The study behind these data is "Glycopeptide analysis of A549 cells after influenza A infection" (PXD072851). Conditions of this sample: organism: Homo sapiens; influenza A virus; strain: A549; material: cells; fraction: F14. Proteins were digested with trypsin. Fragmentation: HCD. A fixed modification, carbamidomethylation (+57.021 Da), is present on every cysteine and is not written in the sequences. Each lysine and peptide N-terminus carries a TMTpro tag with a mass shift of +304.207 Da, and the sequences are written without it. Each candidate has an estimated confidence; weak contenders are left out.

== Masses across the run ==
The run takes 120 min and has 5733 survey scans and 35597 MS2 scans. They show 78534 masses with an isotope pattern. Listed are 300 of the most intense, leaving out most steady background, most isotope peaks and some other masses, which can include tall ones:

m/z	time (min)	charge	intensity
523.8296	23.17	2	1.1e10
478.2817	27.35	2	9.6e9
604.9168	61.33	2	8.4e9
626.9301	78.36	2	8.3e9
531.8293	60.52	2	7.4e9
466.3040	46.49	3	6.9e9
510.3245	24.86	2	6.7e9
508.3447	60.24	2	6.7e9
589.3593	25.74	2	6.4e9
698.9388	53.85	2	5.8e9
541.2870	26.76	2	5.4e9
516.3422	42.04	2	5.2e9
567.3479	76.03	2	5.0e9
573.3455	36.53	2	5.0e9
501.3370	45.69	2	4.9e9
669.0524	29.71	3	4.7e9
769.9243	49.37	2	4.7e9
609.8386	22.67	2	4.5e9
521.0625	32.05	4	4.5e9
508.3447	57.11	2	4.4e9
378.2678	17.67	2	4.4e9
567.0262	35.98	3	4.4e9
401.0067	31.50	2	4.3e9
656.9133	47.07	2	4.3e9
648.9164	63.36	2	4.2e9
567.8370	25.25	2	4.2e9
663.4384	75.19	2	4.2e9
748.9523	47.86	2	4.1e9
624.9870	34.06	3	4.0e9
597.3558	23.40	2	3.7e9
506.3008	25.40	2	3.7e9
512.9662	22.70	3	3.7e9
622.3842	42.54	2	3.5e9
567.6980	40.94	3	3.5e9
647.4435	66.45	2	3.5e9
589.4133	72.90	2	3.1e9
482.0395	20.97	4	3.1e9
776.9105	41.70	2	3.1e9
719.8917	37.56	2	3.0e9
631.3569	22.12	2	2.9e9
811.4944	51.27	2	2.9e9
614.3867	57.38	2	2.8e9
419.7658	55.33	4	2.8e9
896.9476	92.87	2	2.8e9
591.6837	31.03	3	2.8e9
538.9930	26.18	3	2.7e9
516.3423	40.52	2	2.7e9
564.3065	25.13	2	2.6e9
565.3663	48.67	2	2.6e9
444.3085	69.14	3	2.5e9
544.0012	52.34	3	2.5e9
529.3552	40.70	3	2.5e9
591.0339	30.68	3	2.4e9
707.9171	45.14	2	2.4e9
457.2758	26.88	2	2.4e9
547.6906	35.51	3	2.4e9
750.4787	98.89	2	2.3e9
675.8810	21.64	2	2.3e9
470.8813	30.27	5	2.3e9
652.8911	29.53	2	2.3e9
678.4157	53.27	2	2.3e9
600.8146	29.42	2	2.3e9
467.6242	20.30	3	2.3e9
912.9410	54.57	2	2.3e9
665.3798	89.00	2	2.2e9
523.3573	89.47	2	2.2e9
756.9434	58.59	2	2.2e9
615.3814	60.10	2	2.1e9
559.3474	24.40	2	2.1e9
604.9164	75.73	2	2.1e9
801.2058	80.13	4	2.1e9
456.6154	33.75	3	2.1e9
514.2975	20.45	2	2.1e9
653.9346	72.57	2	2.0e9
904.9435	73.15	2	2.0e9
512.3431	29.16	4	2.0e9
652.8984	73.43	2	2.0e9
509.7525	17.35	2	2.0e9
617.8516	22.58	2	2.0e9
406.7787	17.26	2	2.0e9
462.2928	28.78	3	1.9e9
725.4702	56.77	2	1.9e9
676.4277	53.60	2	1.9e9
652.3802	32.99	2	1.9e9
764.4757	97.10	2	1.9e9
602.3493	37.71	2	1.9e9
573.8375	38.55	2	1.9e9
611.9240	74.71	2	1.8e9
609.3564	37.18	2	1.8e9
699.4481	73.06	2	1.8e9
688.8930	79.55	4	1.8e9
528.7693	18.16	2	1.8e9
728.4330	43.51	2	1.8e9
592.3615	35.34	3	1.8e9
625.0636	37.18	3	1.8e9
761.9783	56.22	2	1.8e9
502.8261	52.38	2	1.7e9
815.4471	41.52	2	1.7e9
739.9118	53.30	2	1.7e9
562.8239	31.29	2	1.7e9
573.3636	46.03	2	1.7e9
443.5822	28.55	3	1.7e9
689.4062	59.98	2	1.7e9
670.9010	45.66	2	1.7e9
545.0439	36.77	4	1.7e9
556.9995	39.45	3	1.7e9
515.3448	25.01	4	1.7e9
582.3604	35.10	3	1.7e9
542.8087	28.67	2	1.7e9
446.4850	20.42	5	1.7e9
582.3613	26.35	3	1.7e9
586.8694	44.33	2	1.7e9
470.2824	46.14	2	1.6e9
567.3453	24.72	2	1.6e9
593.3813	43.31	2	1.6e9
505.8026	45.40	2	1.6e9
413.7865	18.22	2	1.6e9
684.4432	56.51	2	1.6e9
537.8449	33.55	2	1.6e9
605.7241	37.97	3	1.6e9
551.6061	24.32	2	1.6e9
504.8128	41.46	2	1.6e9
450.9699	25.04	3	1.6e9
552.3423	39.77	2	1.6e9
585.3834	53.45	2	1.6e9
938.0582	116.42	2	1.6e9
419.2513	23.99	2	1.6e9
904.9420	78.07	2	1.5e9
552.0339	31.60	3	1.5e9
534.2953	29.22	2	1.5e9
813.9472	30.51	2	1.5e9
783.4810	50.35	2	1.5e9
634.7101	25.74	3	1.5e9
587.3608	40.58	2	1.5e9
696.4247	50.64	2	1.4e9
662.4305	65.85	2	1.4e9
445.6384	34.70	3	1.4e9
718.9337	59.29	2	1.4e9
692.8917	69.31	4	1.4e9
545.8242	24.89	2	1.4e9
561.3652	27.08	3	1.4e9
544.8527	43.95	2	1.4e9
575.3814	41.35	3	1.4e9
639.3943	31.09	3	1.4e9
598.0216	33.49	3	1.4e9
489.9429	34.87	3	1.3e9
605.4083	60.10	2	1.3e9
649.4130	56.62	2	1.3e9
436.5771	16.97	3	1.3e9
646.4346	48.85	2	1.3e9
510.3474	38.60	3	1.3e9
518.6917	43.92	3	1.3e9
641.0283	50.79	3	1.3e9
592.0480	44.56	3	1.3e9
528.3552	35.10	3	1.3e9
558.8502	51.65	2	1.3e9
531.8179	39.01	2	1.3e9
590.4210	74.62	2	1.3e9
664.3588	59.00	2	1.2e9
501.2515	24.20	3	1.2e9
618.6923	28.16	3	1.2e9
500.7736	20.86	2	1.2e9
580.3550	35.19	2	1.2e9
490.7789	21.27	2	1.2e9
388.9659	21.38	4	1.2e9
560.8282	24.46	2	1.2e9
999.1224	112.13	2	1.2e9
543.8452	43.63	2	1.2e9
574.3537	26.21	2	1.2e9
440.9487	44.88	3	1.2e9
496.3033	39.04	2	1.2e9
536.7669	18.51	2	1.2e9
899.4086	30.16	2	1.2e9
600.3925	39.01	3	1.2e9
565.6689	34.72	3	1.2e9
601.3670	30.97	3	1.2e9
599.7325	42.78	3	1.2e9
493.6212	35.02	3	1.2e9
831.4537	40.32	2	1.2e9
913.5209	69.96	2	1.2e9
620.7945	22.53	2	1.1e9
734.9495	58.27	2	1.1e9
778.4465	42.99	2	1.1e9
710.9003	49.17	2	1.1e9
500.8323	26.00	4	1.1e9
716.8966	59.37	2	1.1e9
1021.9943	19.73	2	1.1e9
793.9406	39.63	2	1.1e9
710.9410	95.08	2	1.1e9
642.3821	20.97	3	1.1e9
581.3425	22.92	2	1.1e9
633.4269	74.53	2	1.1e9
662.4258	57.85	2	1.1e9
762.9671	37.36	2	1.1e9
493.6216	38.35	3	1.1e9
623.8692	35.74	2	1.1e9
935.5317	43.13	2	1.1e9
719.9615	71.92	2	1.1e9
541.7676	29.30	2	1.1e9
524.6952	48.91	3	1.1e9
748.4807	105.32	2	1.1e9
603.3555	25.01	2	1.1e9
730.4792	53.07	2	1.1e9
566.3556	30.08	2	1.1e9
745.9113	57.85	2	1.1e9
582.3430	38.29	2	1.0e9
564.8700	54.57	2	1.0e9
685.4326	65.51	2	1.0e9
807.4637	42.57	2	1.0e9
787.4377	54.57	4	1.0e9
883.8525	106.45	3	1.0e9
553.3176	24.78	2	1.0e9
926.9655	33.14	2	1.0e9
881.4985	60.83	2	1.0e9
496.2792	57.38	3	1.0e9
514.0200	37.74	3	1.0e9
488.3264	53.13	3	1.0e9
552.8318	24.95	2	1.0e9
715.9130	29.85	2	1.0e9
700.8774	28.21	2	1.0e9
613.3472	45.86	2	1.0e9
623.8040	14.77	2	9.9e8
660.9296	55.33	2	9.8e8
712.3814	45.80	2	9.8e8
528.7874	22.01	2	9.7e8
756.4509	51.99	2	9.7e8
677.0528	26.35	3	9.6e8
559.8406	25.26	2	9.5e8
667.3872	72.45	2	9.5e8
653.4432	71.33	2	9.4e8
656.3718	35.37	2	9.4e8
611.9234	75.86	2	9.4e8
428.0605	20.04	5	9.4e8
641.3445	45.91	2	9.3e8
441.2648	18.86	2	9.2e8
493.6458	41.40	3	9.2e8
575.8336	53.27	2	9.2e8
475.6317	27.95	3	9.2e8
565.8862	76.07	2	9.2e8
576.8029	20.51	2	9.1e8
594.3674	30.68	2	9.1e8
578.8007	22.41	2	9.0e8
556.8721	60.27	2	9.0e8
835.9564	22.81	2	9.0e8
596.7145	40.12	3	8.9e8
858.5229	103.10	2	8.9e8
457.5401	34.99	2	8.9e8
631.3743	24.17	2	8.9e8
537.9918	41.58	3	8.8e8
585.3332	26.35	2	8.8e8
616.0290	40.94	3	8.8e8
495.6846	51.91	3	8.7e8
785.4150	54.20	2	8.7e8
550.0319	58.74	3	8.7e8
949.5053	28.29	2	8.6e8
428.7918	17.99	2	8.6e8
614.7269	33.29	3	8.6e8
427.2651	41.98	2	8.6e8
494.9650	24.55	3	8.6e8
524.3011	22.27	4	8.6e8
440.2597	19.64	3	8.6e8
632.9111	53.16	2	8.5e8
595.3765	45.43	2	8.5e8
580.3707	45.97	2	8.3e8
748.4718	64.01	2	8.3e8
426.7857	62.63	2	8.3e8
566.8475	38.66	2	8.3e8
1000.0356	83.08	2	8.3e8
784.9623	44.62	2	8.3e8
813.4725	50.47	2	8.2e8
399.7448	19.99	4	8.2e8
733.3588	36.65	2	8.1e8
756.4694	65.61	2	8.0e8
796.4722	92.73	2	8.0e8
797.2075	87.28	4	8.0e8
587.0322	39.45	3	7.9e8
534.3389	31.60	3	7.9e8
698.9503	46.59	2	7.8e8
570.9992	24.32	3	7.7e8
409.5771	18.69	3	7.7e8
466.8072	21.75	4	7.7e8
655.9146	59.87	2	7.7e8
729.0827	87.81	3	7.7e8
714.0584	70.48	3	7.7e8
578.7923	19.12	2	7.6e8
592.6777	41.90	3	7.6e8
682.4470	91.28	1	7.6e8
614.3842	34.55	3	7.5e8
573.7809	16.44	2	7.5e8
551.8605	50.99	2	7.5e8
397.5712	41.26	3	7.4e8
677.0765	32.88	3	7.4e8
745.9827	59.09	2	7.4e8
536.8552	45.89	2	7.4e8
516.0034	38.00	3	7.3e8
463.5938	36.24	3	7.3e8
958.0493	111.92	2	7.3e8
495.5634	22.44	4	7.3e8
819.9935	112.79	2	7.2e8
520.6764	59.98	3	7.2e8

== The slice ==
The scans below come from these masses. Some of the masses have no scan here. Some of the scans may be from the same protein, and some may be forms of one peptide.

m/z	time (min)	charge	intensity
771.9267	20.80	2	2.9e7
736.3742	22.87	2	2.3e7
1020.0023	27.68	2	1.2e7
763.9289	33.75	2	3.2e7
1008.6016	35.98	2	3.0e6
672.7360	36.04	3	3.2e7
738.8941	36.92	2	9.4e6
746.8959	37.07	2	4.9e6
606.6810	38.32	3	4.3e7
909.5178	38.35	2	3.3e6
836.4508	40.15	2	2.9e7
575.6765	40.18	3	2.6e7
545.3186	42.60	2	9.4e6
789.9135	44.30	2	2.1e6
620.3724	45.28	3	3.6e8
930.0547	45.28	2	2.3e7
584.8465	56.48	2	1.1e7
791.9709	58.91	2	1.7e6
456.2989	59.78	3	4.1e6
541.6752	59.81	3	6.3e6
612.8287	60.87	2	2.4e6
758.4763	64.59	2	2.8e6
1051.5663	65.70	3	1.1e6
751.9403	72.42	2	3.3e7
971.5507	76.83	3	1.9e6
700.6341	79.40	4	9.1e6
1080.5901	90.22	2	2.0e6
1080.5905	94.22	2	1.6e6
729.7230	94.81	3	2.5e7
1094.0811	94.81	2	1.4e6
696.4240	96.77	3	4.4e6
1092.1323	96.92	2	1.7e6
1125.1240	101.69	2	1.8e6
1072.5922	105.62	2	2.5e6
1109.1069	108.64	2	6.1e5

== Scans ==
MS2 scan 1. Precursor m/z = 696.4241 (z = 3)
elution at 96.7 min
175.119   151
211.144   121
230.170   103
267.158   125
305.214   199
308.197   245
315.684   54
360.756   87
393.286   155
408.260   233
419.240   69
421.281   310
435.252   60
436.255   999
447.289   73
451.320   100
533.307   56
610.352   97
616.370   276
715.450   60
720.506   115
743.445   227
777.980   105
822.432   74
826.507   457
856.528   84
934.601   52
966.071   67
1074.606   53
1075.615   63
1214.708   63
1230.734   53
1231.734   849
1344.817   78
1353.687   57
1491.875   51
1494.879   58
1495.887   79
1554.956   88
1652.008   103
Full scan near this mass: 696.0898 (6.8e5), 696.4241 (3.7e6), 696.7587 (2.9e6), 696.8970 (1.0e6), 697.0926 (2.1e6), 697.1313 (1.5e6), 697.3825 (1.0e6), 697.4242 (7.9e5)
Best hit: MPPLIPAEVDKIR, probability 99%
From: Microtubule-actin cross-linking factor 1, isoforms 1/2/3/4/5 (MACF1, Q9UPN3)
Fragment assignments: 175.12: y1; 720.51: y3; 360.76: y3 2+; 934.60: y5; 1231.73: y8; 616.37: y8 2+; 1344.82: y9; 1554.96: y11; 777.98: y11 2+; 1652.01: y12; 826.51: y12 2+; 436.26: b1; 533.31: b2; 743.45: b4; 856.53: b5; 1214.71: y8-NH3; 408.26: a1; 715.45: a4; 211.14: int PL; 308.20: int PPL; 421.28: int PPLI; 305.21: tag ion

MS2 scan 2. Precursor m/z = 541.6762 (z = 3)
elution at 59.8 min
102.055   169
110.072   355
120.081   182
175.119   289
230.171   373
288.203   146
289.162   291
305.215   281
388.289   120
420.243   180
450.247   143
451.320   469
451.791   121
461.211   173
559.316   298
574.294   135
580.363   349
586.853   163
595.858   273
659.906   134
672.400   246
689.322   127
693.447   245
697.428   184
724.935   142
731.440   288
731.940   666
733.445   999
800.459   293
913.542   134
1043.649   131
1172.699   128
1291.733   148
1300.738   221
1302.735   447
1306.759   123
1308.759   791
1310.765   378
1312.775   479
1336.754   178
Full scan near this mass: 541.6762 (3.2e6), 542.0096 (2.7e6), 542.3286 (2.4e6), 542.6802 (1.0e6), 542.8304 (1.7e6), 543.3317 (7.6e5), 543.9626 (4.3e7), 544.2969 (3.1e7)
Best hit: DRLQLLEK, probability 99%
From: Spastin (SPAST, Q9UBP0)
Fragment assignments: 451.32: y1; 580.36: y2; 693.45: y3; 420.24: b1; 1043.65: b6; 1172.70: b7; 586.85: b7 2+; 559.32: b2-NH3; 672.40: b3-NH3; 800.46: b4-NH3; 913.54: b5-NH3; 102.06: immonium E; 305.22: tag ion

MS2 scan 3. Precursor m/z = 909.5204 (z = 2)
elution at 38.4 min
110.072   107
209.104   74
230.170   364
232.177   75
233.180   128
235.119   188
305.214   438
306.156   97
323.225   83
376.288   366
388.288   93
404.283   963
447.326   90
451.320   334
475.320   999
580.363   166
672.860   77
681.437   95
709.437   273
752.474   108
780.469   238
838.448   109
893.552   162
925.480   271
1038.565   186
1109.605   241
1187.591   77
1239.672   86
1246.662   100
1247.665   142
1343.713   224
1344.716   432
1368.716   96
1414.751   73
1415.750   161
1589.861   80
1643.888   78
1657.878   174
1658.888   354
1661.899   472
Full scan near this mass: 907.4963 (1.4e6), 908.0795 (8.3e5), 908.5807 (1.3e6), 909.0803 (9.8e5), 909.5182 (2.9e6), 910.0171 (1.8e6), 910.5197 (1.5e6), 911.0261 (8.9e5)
Best hit: VAPHALSEEEK, probability 99%
From: Importin-11 (IPO11, Q9UI26)
Fragment assignments: 451.32: y1; 580.36: y2; 838.45: y4; 925.48: y5; 1038.57: y6; 1109.61: y7; 1246.66: y8; 1343.71: y9; 1414.75: y10; 404.28: b1; 475.32: b2; 709.44: b4; 780.47: b5; 893.55: b6; 376.29: a1; 447.33: a2; 681.44: a4; 752.47: a5; 209.10: int HA; 235.12: int PH; 306.16: int APH; 110.07: immonium H; 305.21: tag ion; 1247.67: y8 isotope

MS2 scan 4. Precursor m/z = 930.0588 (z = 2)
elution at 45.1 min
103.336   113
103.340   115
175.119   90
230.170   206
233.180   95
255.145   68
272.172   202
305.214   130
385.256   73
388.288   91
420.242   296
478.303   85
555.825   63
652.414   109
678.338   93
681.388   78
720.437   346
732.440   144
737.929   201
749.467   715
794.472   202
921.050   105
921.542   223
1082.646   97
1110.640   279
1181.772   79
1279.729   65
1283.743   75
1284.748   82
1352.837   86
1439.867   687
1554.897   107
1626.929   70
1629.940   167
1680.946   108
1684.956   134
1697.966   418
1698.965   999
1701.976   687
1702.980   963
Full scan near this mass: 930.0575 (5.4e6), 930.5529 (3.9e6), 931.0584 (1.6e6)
Best hit: DSGNKPPGLLPR, probability 99%
From: Glutathione S-transferase kappa 1 (GSTK1, Q9Y2Q3)
Fragment assignments: 175.12: y1; 272.17: y2; 385.26: y3; 652.41: y6; 749.47: y7; 1181.77: y8; 1352.84: y10; 1439.87: y11; 720.44: y11 2+; 420.24: b1; 678.34: b4; 1110.64: b5; 681.39: b8 2+; 737.93: b9 2+; 794.47: b10 2+; 255.15: y2-NH3; 732.44: y7-NH3; 1082.65: a5; 921.05: parent-H2O 2+; 921.54: parent-NH3 2+; 478.30: int PPGLL; 305.21: tag ion

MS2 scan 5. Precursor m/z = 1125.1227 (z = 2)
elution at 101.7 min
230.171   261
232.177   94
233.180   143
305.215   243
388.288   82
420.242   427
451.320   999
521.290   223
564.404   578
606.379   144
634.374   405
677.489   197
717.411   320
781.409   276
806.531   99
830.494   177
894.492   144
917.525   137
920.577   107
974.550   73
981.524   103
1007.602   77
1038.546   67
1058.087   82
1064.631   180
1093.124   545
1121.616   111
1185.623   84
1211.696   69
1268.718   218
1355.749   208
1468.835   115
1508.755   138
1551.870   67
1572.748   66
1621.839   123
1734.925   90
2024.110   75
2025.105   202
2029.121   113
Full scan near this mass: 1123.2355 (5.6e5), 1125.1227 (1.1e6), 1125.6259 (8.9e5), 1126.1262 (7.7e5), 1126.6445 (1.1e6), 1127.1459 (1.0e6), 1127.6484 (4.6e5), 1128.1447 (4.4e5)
Best hit: DTLM[Oxidation]LSGFGSNEILK, probability 99%
From: TBC1 domain family member 17 (TBC1D17, Q9HA65)
Fragment assignments: 451.32: y1; 564.40: y2; 677.49: y3; 806.53: y4; 920.58: y5; 1007.60: y6; 1064.63: y7; 1211.70: y8; 1268.72: y9; 1355.75: y10; 1468.84: y11; 420.24: b1; 521.29: b2; 634.37: b3; 781.41: b4; 894.49: b5; 981.52: b6; 1038.55: b7; 1185.62: b8; 1572.75: b12; 1551.87: y12-CH4SO; 717.41: b4-CH4SO; 830.49: b5-CH4SO; 917.53: b6-CH4SO; 974.55: b7-CH4SO; 1121.62: b8-CH4SO; 1508.76: b12-CH4SO; 1621.84: b13-CH4SO; 1734.93: b14-CH4SO; 606.38: a3; 1093.12: parent-CH4SO 2+; 305.22: tag ion

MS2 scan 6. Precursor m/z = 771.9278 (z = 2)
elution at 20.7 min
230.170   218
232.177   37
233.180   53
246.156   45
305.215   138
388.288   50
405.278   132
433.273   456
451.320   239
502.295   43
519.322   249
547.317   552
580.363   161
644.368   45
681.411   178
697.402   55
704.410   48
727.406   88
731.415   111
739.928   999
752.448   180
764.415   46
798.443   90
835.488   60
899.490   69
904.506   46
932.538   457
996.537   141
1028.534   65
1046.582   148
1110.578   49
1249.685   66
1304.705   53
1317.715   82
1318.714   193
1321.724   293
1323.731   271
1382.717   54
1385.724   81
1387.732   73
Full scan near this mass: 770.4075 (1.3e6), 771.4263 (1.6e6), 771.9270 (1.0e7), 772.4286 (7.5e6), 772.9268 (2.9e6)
Best hit: QNPM[Oxidation]ATEK, probability 99%
From: Sister chromatid cohesion protein PDS5 homolog A (PDS5A, Q29RF7)
Fragment assignments: 451.32: y1; 580.36: y2; 681.41: y3; 752.45: y4; 899.49: y5; 996.54: y6; 1110.58: y7; 433.27: b1; 547.32: b2; 644.37: b3; 835.49: y5-CH4SO; 932.54: y6-CH4SO; 1046.58: y7-CH4SO; 727.41: b4-CH4SO; 798.44: b5-CH4SO; 1028.53: b7-CH4SO; 405.28: a1; 519.32: a2; 739.93: parent-CH4SO 2+; 305.22: tag ion

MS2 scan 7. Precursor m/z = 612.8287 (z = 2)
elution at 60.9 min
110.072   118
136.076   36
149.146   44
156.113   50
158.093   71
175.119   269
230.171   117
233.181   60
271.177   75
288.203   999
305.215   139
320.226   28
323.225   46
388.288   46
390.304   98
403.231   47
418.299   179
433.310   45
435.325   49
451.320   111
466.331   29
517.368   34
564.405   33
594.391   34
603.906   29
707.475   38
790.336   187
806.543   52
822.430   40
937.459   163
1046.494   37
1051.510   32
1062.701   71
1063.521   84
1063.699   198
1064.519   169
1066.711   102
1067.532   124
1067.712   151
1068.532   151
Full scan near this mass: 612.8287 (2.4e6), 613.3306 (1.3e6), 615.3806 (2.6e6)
Best hit: no peptide assigned

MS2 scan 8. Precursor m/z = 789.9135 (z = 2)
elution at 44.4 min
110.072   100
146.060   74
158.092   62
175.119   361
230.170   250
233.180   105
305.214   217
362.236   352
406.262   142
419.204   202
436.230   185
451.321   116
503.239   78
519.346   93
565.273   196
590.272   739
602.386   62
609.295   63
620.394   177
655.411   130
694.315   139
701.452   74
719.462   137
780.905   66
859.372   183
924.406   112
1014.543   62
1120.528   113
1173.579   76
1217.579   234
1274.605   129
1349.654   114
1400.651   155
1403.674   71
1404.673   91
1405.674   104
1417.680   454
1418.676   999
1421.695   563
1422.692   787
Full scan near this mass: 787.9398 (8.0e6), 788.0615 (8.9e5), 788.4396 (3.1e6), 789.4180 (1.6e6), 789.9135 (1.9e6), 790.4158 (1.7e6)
Best hit: GPPVTEEEW[Trp->Kynurenin]AR, probability 90%
From: TBC1 domain family member 17 (TBC1D17, Q9HA65)
Fragment assignments: 175.12: y1; 436.23: y3; 565.27: y4; 694.32: y5; 924.41: y7; 1120.53: y9; 1217.58: y10; 609.30: y10 2+; 362.24: b1; 655.41: b4; 1014.54: b7; 158.09: y1-NH3; 419.20: y3-NH3; 503.24: y8-H2O 2+; 780.91: parent-H2O 2+; 305.21: tag ion

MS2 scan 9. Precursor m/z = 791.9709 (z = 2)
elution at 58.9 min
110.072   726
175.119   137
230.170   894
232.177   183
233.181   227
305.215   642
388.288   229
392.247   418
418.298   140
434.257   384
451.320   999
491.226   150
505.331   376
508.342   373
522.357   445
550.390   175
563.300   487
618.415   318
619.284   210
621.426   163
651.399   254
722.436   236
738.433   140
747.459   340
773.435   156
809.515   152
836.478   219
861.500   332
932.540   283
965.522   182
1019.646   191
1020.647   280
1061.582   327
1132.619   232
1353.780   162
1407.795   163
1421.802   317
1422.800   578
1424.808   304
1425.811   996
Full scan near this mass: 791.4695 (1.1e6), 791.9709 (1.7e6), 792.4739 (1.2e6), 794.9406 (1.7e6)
Best hit: SLLENAEAK, probability 99%
From: Zinc finger protein 462 (ZNF462, Q96JM2)
Fragment assignments: 451.32: y1; 522.36: y2; 651.40: y3; 722.44: y4; 836.48: y5; 965.52: y6; 392.25: b1; 505.33: b2; 618.42: b3; 747.46: b4; 861.50: b5; 932.54: b6; 1061.58: b7; 1132.62: b8; 305.22: tag ion

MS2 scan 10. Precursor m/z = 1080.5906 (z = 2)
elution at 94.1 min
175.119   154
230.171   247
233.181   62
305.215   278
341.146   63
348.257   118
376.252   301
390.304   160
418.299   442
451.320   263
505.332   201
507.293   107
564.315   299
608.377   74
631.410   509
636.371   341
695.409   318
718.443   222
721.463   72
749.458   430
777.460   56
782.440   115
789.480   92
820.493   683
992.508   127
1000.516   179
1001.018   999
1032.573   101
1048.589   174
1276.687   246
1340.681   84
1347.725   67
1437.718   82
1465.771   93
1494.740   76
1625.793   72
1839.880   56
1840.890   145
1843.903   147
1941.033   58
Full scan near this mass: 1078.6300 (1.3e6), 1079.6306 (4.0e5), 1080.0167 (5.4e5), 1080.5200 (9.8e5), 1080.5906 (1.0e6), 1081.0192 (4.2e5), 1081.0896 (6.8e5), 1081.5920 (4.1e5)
Best hit: ISMLAPDQFASPM[Oxidation]K, probability 99%
From: Sister chromatid cohesion protein PDS5 homolog A (PDS5A, Q29RF7)
Fragment assignments: 451.32: y1; 695.41: y3; 782.44: y4; 1340.68: y9; 418.30: b1; 505.33: b2; 636.37: b3; 749.46: b4; 820.49: b5; 1032.57: b7; 1465.77: b11; 631.41: y3-CH4SO; 718.44: y4-CH4SO; 789.48: y5-CH4SO; 1276.69: y9-CH4SO; 1347.73: y10-CH4SO; 390.30: a1; 608.38: a3; 721.46: a4; 1048.59: parent-CH4SO 2+; 341.15: int PDQ; 305.22: tag ion

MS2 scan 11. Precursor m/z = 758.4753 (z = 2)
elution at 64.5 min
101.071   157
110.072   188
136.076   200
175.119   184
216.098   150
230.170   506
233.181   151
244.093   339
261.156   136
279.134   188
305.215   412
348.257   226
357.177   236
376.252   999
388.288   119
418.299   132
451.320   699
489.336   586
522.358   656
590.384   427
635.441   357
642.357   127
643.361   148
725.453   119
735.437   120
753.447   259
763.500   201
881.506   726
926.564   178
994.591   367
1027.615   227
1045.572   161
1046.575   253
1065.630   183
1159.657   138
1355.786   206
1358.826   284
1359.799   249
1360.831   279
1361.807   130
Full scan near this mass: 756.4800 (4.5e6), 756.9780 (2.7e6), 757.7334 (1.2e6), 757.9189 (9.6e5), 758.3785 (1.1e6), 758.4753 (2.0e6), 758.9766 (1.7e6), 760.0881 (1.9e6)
Best hit: AITYQIAK, probability 99%
From: Something about silencing protein 10 (UTP3, Q9NQZ2)
Fragment assignments: 451.32: y1; 522.36: y2; 635.44: y3; 763.50: y4; 926.56: y5; 1027.62: y6; 376.25: b1; 489.34: b2; 590.38: b3; 753.45: b4; 881.51: b5; 994.59: b6; 1065.63: b7; 735.44: b4-H2O; 348.26: a1; 725.45: a4; 101.07: immonium Q; 136.08: immonium Y; 305.22: tag ion

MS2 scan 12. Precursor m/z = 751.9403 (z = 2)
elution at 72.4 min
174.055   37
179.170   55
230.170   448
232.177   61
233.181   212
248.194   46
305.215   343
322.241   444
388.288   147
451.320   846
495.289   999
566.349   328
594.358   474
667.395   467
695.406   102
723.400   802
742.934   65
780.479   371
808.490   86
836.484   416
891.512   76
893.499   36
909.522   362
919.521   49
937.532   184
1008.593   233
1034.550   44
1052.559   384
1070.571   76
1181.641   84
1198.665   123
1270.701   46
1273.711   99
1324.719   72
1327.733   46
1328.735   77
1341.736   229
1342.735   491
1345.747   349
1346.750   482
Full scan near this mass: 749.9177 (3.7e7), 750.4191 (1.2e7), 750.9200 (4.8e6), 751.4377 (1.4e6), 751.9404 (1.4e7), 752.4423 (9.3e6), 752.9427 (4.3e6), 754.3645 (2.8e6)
Best hit: W[Trp->Kynurenin]VELTDK, probability 90%
From: Microtubule-actin cross-linking factor 1, isoforms 1/2/3/4/5 (MACF1, Q9UPN3)
Fragment assignments: 451.32: y1; 566.35: y2; 667.40: y3; 780.48: y4; 909.52: y5; 1008.59: y6; 495.29: b1; 594.36: b2; 723.40: b3; 836.48: b4; 937.53: b5; 1052.56: b6; 891.51: y5-H2O; 919.52: b5-H2O; 1034.55: b6-H2O; 695.41: a3; 808.49: a4; 742.93: parent-H2O 2+; 305.22: tag ion

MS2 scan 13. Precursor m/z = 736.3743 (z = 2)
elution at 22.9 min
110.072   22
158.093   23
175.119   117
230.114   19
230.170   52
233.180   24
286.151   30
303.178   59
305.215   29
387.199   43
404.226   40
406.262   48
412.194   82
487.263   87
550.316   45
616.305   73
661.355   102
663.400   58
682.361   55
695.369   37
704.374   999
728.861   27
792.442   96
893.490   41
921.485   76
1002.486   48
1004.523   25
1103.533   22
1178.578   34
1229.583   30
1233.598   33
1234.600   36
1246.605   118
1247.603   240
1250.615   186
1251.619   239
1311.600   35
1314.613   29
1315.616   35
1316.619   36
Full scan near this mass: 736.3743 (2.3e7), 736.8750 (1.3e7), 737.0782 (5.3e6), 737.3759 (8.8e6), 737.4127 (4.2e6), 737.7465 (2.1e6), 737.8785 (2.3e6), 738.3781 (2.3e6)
Best hit: TGSLEEM[Oxidation]TQR, probability 99%
From: Microtubule-actin cross-linking factor 1, isoforms 1/2/3/4/5 (MACF1, Q9UPN3)
Fragment assignments: 175.12: y1; 303.18: y2; 404.23: y3; 406.26: b1; 550.32: b3; 663.40: b4; 792.44: b5; 921.49: b6; 158.09: y1-NH3; 286.15: y2-NH3; 387.20: y3-NH3; 487.26: y4-CH4SO; 616.31: y5-CH4SO; 1002.49: y9-CH4SO; 1004.52: b7-CH4SO; 893.49: a6; 704.37: parent-CH4SO 2+; 305.22: tag ion

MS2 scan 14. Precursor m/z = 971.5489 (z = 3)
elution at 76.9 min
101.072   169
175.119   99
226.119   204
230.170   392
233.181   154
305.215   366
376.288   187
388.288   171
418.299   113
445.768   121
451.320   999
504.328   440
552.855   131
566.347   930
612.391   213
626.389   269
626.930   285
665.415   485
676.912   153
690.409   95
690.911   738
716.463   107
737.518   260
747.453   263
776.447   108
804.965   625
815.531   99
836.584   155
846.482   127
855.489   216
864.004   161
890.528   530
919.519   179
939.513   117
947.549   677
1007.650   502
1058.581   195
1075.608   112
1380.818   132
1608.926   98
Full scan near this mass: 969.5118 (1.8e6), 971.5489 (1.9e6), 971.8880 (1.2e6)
Best hit: KVGNPFELDTQQGPQVDK, probability 99%
From: Aldehyde dehydrogenase X, mitochondrial (ALDH1B1, P30837)
Fragment assignments: 451.32: y1; 566.35: y2; 665.42: y3; 890.53: y5; 445.77: y5 2+; 947.55: y6; 1075.61: y7; 737.52: b1; 836.58: b2; 1007.65: b4; 504.33: b4 2+; 552.86: b5 2+; 626.39: b6 2+; 1380.82: b7; 690.91: b7 2+; 747.45: b8 2+; 1608.93: b9; 804.97: b9 2+; 855.49: b10 2+; 919.52: b11 2+; 776.45: y4-NH3; 1058.58: y7-NH3; 846.48: b10-H2O 2+; 226.12: int PQ; 101.07: immonium Q; 305.22: tag ion

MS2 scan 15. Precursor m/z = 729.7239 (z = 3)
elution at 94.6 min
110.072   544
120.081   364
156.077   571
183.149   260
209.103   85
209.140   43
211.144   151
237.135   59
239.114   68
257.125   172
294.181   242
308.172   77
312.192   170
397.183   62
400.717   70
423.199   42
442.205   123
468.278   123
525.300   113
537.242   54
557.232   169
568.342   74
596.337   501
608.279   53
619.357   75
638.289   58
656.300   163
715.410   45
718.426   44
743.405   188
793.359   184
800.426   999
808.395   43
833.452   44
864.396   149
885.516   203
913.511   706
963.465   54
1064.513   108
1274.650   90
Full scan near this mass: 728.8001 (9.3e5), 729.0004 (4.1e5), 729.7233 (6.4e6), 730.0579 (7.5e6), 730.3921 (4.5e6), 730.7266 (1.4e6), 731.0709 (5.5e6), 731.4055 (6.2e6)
Best hit: YGAFGLPITVAHVDGQTH, probability 99%
From: Glutathione S-transferase kappa 1 (GSTK1, Q9Y2Q3)
Fragment assignments: 156.08: y1; 257.13: y2; 442.21: y4; 557.23: y5; 656.30: y6; 793.36: y7; 397.18: y7 2+; 864.40: y8; 963.47: y9; 1064.51: y10; 1274.65: y12; 468.28: b1; 525.30: b2; 596.34: b3; 743.41: b4; 800.43: b5; 913.51: b6; 239.11: y2-H2O; 638.29: y6-H2O; 568.34: a3; 715.41: a4; 885.52: a6; 183.15: int LP-CO; 209.10: int AH; 209.14: int HV-CO; 211.14: int LP; 237.14: int HV; 294.18: int PIT-H2O; 308.17: int VAH; 312.19: int PIT; 423.20: int AHVD; 619.36: int PITVAH; 110.07: immonium H; 120.08: immonium F

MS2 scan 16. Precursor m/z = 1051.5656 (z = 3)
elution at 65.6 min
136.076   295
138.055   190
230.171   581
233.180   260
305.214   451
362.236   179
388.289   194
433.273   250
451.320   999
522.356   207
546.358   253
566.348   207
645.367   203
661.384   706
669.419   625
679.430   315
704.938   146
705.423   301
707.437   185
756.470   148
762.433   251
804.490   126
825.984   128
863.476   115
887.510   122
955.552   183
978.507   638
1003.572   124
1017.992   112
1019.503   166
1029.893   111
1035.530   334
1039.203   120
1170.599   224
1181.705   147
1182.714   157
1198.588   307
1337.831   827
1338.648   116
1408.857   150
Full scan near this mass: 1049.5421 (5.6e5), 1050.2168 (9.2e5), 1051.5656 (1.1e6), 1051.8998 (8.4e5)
Best hit: GALDTTDGYM[Oxidation]GVNQAPEKLDK with an M+1 precursor, probability 98%
From: Microtubule-actin cross-linking factor 1, isoforms 1/2/3/4/5 (MACF1, Q9UPN3)
Fragment assignments: 451.32: y1; 566.35: y2; 679.43: y3; 1337.83: y6; 669.42: y6 2+; 1408.86: y7; 704.94: y7 2+; 825.98: y9 2+; 362.24: b1; 433.27: b2; 546.36: b3; 661.38: b4; 762.43: b5; 863.48: b6; 978.51: b7; 1035.53: b8; 1198.59: b9; 1338.65: b11-CH4SO; 1170.60: a9; 1029.89: parent-CH4SO 3+; 887.51: int PEKLD; 136.08: immonium Y; 305.21: tag ion

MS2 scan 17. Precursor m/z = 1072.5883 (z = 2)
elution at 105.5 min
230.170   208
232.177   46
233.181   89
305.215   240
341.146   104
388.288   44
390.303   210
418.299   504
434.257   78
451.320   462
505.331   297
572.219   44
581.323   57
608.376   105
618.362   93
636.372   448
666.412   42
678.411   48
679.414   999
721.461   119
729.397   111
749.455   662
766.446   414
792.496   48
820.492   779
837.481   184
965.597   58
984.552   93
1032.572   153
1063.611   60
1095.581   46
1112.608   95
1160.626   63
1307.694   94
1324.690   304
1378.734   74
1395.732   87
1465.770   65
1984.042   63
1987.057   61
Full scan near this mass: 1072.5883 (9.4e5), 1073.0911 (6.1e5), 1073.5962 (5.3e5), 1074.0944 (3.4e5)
Relative to scan 10, the neutral mass is about 16.00 Da lighter. Recurring here: scan 10's b1, b2, b3, b4, b5, b7, b11 and y1. Shifted by that mass: that scan's y3 to 679.41, y4 to 766.45, y9 to 1324.69.
Best hit: ISMLAPDQFASPMK, probability 99%
From: Sister chromatid cohesion protein PDS5 homolog A (PDS5A, Q29RF7)
Fragment assignments: 451.32: y1; 679.41: y3; 766.45: y4; 837.48: y5; 984.55: y6; 1112.61: y7; 1324.69: y9; 1395.73: y10; 418.30: b1; 505.33: b2; 636.37: b3; 749.46: b4; 820.49: b5; 1032.57: b7; 1160.63: b8; 1307.69: b9; 1378.73: b10; 1465.77: b11; 1095.58: y7-NH3; 618.36: b3-H2O; 390.30: a1; 608.38: a3; 721.46: a4; 792.50: a5; 341.15: int PDQ; 305.22: tag ion

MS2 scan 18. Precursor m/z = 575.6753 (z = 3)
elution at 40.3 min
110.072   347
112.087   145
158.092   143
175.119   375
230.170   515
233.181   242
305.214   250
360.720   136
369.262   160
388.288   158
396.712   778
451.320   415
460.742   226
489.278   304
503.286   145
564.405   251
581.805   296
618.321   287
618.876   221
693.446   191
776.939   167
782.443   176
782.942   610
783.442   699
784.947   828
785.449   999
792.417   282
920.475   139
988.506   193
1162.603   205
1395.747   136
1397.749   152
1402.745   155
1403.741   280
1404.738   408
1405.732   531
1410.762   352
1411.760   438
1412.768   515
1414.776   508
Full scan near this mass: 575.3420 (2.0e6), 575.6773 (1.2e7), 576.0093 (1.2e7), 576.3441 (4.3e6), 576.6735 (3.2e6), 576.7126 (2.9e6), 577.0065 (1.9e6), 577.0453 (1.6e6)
Best hit: KIQEELNSR, probability 90%
From: Microtubule-actin cross-linking factor 1, isoforms 1/2/3/4/5 (MACF1, Q9UPN3)
Fragment assignments: 175.12: y1; 489.28: y4; 618.32: y5; 988.51: y8; 369.26: b1 2+; 618.88: b5 2+; 158.09: y1-NH3; 112.09: immonium R-NH3; 305.21: tag ion

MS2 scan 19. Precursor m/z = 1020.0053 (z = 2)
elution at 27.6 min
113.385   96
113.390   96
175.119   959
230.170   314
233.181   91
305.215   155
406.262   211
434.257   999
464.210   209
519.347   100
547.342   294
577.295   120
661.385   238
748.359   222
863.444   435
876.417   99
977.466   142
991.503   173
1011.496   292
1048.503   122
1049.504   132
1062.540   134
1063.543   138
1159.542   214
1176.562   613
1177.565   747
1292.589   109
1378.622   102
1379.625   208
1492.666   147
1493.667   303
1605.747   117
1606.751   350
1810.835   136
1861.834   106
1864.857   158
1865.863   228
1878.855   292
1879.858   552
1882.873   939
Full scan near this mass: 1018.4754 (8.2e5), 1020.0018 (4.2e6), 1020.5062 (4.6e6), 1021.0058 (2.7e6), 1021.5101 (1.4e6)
Best hit: EINSDQATQGNISSDR, probability 99%
From: Sister chromatid cohesion protein PDS5 homolog A (PDS5A, Q29RF7)
Fragment assignments: 175.12: y1; 464.21: y4; 577.30: y5; 748.36: y7; 876.42: y8; 977.47: y9; 1048.50: y10; 1176.56: y11; 1378.62: y13; 1492.67: y14; 1605.75: y15; 434.26: b1; 547.34: b2; 661.39: b3; 863.44: b5; 991.50: b6; 1062.54: b7; 1159.54: y11-NH3; 406.26: a1; 519.35: a2; 1011.50: parent-NH3 2+; 305.22: tag ion; 1049.50: y10 isotope; 1063.54: b7 isotope; 1177.57: y11 isotope

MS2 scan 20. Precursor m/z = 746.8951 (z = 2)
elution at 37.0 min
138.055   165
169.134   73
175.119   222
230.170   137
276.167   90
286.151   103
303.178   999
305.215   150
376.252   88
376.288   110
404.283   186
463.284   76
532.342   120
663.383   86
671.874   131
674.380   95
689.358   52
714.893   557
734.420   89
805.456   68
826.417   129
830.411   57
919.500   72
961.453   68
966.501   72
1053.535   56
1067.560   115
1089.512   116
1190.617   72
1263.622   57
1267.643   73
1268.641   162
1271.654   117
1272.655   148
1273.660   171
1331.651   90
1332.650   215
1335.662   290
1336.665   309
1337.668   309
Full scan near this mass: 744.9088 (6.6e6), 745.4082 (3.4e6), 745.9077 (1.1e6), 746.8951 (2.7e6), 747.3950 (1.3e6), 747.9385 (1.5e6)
Best hit: ASPNPVAM[Oxidation]ETR, probability 85%
From: Histone deacetylase complex subunit SAP130 (SAP130, Q9H0E3)
Fragment assignments: 175.12: y1; 276.17: y2; 376.25: b1; 463.28: b2; 674.38: b4; 966.50: y9-CH4SO; 1053.54: y10-CH4SO; 532.34: a3; 714.89: parent-CH4SO 2+; 305.22: tag ion

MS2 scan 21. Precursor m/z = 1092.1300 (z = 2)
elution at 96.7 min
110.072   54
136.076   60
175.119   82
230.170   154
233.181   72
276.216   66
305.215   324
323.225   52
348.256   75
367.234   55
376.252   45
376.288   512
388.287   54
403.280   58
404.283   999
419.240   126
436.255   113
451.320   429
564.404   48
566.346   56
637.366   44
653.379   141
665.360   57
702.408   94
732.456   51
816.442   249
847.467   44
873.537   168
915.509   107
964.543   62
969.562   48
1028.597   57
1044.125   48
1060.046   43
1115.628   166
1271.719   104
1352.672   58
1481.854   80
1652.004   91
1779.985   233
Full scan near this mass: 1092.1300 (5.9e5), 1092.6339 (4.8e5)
Best hit: VPGGSPLGVSLVYSDK, probability 99%
From: Protein capicua homolog (CIC, Q96RK0)
Fragment assignments: 451.32: y1; 566.35: y2; 653.38: y3; 816.44: y4; 915.51: y5; 1028.60: y6; 1115.63: y7; 1271.72: y9; 1481.85: y11; 1779.99: y15; 404.28: b1; 702.41: b5; 969.56: b8; 376.29: a1; 367.23: int PLGV; 136.08: immonium Y; 305.22: tag ion

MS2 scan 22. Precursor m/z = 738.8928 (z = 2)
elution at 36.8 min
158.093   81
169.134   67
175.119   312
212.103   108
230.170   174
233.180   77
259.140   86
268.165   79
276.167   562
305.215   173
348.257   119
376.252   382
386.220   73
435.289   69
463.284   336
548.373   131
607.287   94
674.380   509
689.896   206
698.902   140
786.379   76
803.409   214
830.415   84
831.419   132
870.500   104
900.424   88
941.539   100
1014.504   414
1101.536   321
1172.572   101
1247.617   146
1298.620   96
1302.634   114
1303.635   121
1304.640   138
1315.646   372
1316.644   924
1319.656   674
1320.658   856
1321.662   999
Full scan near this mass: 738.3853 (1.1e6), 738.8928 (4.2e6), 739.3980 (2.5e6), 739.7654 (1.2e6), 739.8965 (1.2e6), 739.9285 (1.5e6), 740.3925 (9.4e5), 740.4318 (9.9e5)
Compared with scan 20, this peptide measures about 16.00 Da lighter. The peaks in common include scan 20's b1, b2, b4, y1 and y2.
Best hit: ASPNPVAMETR, probability 99%
From: Histone deacetylase complex subunit SAP130 (SAP130, Q9H0E3)
Fragment assignments: 175.12: y1; 276.17: y2; 607.29: y5; 803.41: y7; 1014.50: y9; 1101.54: y10; 376.25: b1; 463.28: b2; 674.38: b4; 870.50: b6; 941.54: b7; 158.09: y1-NH3; 259.14: y2-NH3; 786.38: y7-NH3; 900.42: y8-NH3; 348.26: a1; 435.29: a2; 268.17: int PVA; 305.22: tag ion

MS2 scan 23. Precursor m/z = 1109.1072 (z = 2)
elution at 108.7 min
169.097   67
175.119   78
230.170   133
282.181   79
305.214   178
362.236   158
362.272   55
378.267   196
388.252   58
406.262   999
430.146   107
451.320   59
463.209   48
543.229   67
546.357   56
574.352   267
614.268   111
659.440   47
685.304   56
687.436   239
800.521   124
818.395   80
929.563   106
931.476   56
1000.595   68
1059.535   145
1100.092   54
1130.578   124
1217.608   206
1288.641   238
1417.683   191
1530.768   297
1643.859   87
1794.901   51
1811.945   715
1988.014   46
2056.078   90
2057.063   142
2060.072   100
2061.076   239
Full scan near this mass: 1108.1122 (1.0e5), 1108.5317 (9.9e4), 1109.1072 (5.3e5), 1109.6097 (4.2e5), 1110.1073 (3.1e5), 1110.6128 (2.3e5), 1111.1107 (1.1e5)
Best hit: TPAILEASAGAIQNLCAGR, probability 99%
From: Catenin delta-1 (CTNND1, O60716)
Fragment assignments: 175.12: y1; 463.21: y4; 818.40: y7; 931.48: y8; 1059.54: y10; 1130.58: y11; 1217.61: y12; 1288.64: y13; 1417.68: y14; 1530.77: y15; 1643.86: y16; 1811.95: y18; 406.26: b1; 574.35: b3; 687.44: b4; 800.52: b5; 929.56: b6; 1000.60: b7; 378.27: a1; 546.36: a3; 659.44: a4; 1100.09: parent-H2O 2+; 169.10: int PA; 282.18: int PAI; 305.21: tag ion

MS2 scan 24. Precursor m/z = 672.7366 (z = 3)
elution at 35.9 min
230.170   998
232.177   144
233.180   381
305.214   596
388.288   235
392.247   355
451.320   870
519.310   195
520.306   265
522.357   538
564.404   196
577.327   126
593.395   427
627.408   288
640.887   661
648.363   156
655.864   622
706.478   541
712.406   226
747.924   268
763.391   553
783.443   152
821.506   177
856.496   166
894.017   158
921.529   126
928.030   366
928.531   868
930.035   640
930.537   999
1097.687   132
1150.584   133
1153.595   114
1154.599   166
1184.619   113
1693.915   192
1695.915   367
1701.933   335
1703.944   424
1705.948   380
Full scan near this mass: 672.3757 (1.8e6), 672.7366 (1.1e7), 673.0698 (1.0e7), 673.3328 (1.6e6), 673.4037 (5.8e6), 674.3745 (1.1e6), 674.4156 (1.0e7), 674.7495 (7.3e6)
Best hit: SQGADKDLAAK, probability 99%
From: Microtubule-actin cross-linking factor 1, isoforms 1/2/3/4/5 (MACF1, Q9UPN3)
Fragment assignments: 451.32: y1; 522.36: y2; 593.40: y3; 706.48: y4; 821.51: y5; 627.41: y6 2+; 392.25: b1; 520.31: b2; 577.33: b3; 648.36: b4; 763.39: b5; 655.86: b7 2+; 712.41: b8 2+; 747.92: b9 2+; 783.44: b10 2+; 305.21: tag ion

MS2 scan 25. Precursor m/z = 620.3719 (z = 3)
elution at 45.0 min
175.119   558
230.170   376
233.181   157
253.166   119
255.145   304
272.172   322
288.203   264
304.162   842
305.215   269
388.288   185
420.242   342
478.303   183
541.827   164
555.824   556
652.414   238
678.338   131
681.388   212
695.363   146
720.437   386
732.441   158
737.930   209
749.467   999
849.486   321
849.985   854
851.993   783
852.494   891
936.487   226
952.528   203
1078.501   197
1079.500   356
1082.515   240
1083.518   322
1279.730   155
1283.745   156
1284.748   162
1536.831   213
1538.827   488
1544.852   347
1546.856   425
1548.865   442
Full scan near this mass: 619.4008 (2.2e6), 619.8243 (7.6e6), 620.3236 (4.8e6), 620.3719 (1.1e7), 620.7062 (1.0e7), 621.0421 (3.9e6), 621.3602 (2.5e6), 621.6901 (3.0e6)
The same neutral mass as scan 4, in a different charge state and at about the same time. The peaks in common include that scan's b4, b8 2+, b9 2+, y1, y2, y6, y7 and y11 2+.
Best hit: DSGNKPPGLLPR, probability 99%
From: Glutathione S-transferase kappa 1 (GSTK1, Q9Y2Q3)
Fragment assignments: 175.12: y1; 272.17: y2; 652.41: y6; 749.47: y7; 720.44: y11 2+; 420.24: b1; 678.34: b4; 555.82: b5 2+; 681.39: b8 2+; 737.93: b9 2+; 255.15: y2-NH3; 732.44: y7-NH3; 478.30: int PPGLL; 305.22: tag ion

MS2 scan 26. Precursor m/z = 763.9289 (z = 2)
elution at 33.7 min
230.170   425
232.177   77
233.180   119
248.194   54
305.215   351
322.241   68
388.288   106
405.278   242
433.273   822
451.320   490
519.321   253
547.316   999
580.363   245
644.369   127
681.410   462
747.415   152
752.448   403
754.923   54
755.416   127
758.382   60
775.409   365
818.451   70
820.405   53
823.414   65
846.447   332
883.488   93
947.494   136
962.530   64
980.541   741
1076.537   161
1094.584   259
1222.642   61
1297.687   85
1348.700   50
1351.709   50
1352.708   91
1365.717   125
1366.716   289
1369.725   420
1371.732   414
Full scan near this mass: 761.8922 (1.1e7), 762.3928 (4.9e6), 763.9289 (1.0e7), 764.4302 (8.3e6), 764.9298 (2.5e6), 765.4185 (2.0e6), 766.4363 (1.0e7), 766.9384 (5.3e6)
Relative to scan 6, the neutral mass is about 16.00 Da lighter. Shared peaks include that scan's b1, b2, b3, y1, y2, y3 and y4. Moved by the same mass: scan 6's y5 to 883.49, y6 to 980.54, y7 to 1094.58.
Best hit: QNPMATEK, probability 99%
From: Sister chromatid cohesion protein PDS5 homolog A (PDS5A, Q29RF7)
Fragment assignments: 451.32: y1; 580.36: y2; 681.41: y3; 752.45: y4; 883.49: y5; 980.54: y6; 1094.58: y7; 433.27: b1; 547.32: b2; 644.37: b3; 775.41: b4; 846.45: b5; 947.49: b6; 1076.54: b7; 962.53: y6-H2O; 758.38: b4-NH3; 405.28: a1; 519.32: a2; 747.42: a4; 818.45: a5; 754.92: parent-H2O 2+; 755.42: parent-NH3 2+; 305.22: tag ion

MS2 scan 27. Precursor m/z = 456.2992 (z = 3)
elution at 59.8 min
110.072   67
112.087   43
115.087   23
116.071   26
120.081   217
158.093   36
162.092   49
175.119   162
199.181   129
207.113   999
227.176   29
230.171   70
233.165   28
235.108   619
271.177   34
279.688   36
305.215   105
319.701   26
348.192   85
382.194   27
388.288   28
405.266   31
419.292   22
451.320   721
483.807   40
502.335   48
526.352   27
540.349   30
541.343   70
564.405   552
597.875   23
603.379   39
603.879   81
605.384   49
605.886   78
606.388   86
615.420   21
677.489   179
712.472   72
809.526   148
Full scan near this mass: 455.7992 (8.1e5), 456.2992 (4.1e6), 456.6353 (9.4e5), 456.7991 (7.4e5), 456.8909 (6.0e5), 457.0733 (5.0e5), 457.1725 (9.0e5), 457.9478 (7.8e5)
Best hit: PRPPITLLR, probability 90%
From: Histone deacetylase complex subunit SAP130 (SAP130, Q9H0E3)
Fragment assignments: 175.12: y1; 502.34: y4; 615.42: y5; 712.47: y6; 809.53: y7; 405.27: y7 2+; 279.69: b2 2+; 483.81: b6 2+; 540.35: b7 2+; 158.09: y1-NH3; 271.18: y2-NH3; 541.34: b2-NH3; 319.70: b3-NH3 2+; 112.09: immonium R-NH3; 305.22: tag ion

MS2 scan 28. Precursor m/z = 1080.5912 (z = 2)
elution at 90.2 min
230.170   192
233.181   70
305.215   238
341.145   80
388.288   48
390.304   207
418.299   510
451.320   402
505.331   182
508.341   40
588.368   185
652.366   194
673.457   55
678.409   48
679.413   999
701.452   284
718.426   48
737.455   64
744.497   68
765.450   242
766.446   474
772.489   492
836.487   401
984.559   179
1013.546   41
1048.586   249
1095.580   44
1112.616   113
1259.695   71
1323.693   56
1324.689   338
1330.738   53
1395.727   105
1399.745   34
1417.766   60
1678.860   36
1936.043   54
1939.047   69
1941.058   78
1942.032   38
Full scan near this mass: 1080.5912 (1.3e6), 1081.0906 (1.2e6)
Same precursor as scan 10, but 4 min earlier. A modification may sit on another residue here, which would move the fragments between the two sites. The peaks in common include scan 10's b1, b2 and y1.
Best hit: ISM[Oxidation]LAPDQFASPMK, probability 99%
From: Sister chromatid cohesion protein PDS5 homolog A (PDS5A, Q29RF7)
Fragment assignments: 451.32: y1; 679.41: y3; 766.45: y4; 984.56: y6; 1112.62: y7; 1324.69: y9; 1395.73: y10; 418.30: b1; 505.33: b2; 652.37: b3; 765.45: b4; 836.49: b5; 1323.69: b9; 1095.58: y7-NH3; 588.37: b3-CH4SO; 701.45: b4-CH4SO; 772.49: b5-CH4SO; 1259.70: b9-CH4SO; 1330.74: b10-CH4SO; 1417.77: b11-CH4SO; 390.30: a1; 737.46: a4; 1048.59: parent-CH4SO 2+; 341.15: int PDQ; 305.22: tag ion

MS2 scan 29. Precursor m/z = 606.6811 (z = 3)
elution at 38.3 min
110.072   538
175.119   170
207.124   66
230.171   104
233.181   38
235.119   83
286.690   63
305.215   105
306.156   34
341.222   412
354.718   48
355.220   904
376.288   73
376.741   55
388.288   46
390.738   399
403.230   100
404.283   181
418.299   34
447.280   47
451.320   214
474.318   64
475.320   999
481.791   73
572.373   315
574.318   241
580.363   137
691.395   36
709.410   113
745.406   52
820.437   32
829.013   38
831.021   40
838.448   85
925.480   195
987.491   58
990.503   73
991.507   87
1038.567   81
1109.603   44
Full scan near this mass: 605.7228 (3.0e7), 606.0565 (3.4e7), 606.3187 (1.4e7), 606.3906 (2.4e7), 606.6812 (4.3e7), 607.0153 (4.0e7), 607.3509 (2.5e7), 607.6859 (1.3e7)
The same neutral mass as scan 3, at another charge and at about the same time. The peaks in common include scan 3's b1, b2, y1, y2, y4, y5, y6 and y7.
Best hit: VAPHALSEEEK, probability 99%
From: Importin-11 (IPO11, Q9UI26)
Fragment assignments: 451.32: y1; 580.36: y2; 709.41: y3; 838.45: y4; 925.48: y5; 1038.57: y6; 1109.60: y7; 404.28: b1; 475.32: b2; 572.37: b3; 355.22: b4 2+; 390.74: b5 2+; 447.28: b6 2+; 691.40: y3-H2O; 820.44: y4-H2O; 481.79: b7-H2O 2+; 376.29: a1; 207.12: int PH-CO; 235.12: int PH; 306.16: int APH; 110.07: immonium H; 305.22: tag ion

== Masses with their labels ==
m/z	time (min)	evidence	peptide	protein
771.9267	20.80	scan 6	QNPM[Oxidation]ATEK	PDS5A
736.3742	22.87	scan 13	TGSLEEM[Oxidation]TQR	MACF1
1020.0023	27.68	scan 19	EINSDQATQGNISSDR	PDS5A
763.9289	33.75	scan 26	QNPMATEK	PDS5A
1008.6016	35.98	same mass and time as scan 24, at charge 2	SQGADKDLAAK	MACF1
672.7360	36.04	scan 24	SQGADKDLAAK	MACF1
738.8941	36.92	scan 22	ASPNPVAMETR	SAP130
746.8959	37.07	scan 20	ASPNPVAM[Oxidation]ETR	SAP130
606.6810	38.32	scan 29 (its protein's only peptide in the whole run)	VAPHALSEEEK	IPO11 (rests on one peptide)
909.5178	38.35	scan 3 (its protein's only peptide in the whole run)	VAPHALSEEEK	IPO11 (rests on one peptide)
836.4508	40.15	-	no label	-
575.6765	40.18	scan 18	KIQEELNSR	MACF1
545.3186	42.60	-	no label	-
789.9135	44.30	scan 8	GPPVTEEEW[Trp->Kynurenin]AR	TBC1D17
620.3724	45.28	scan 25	DSGNKPPGLLPR	GSTK1
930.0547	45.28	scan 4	DSGNKPPGLLPR	GSTK1
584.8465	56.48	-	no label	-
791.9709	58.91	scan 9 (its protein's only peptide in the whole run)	SLLENAEAK	ZNF462 (rests on one peptide)
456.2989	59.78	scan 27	PRPPITLLR	SAP130
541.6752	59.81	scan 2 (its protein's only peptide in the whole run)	DRLQLLEK	SPAST (rests on one peptide)
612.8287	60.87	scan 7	no label	-
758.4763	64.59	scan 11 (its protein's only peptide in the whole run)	AITYQIAK	UTP3 (rests on one peptide)
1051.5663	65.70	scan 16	GALDTTDGYM[Oxidation]GVNQAPEKLDK with an M+1 precursor	MACF1
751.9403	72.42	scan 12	W[Trp->Kynurenin]VELTDK	MACF1
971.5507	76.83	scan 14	KVGNPFELDTQQGPQVDK	ALDH1B1
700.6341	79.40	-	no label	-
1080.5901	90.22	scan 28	ISM[Oxidation]LAPDQFASPMK	PDS5A
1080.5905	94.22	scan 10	ISMLAPDQFASPM[Oxidation]K	PDS5A
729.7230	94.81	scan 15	YGAFGLPITVAHVDGQTH	GSTK1
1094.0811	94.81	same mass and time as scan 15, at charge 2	YGAFGLPITVAHVDGQTH	GSTK1
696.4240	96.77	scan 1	MPPLIPAEVDKIR	MACF1
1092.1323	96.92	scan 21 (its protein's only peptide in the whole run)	VPGGSPLGVSLVYSDK	CIC (rests on one peptide)
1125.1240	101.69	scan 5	DTLM[Oxidation]LSGFGSNEILK	TBC1D17
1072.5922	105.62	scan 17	ISMLAPDQFASPMK	PDS5A
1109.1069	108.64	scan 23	TPAILEASAGAIQNLCAGR	CTNND1

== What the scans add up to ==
- Scans 1, 12, 13, 16, 18 and 24: 6 peptides of Microtubule-actin cross-linking factor 1, isoforms 1/2/3/4/5 (MACF1, Q9UPN3). These scans cover residues 3787-3807, 4549-4557, 4669-4675, 5007-5016, 5916-5928 and 5962-5972 of its 7388 residues.
- Scans 4, 15 and 25: 2 peptides of Glutathione S-transferase kappa 1 (GSTK1, Q9Y2Q3). These scans cover residues 50-61 and 178-195 of its 226 residues.
- Scans 5 and 8: 2 peptides of TBC1 domain family member 17 (TBC1D17, Q9HA65). These scans cover residues 278-288 and 539-553 of its 648 residues.
- Scans 6, 10, 17, 19, 26 and 28: 3 peptides of Sister chromatid cohesion protein PDS5 homolog A (PDS5A, Q29RF7). These scans cover residues 783-796, 985-992 and 1220-1235 of its 1337 residues.
- Scans 20, 22 and 27: 2 peptides of Histone deacetylase complex subunit SAP130 (SAP130, Q9H0E3). These scans cover residues 464-474 and 893-901 of its 1048 residues.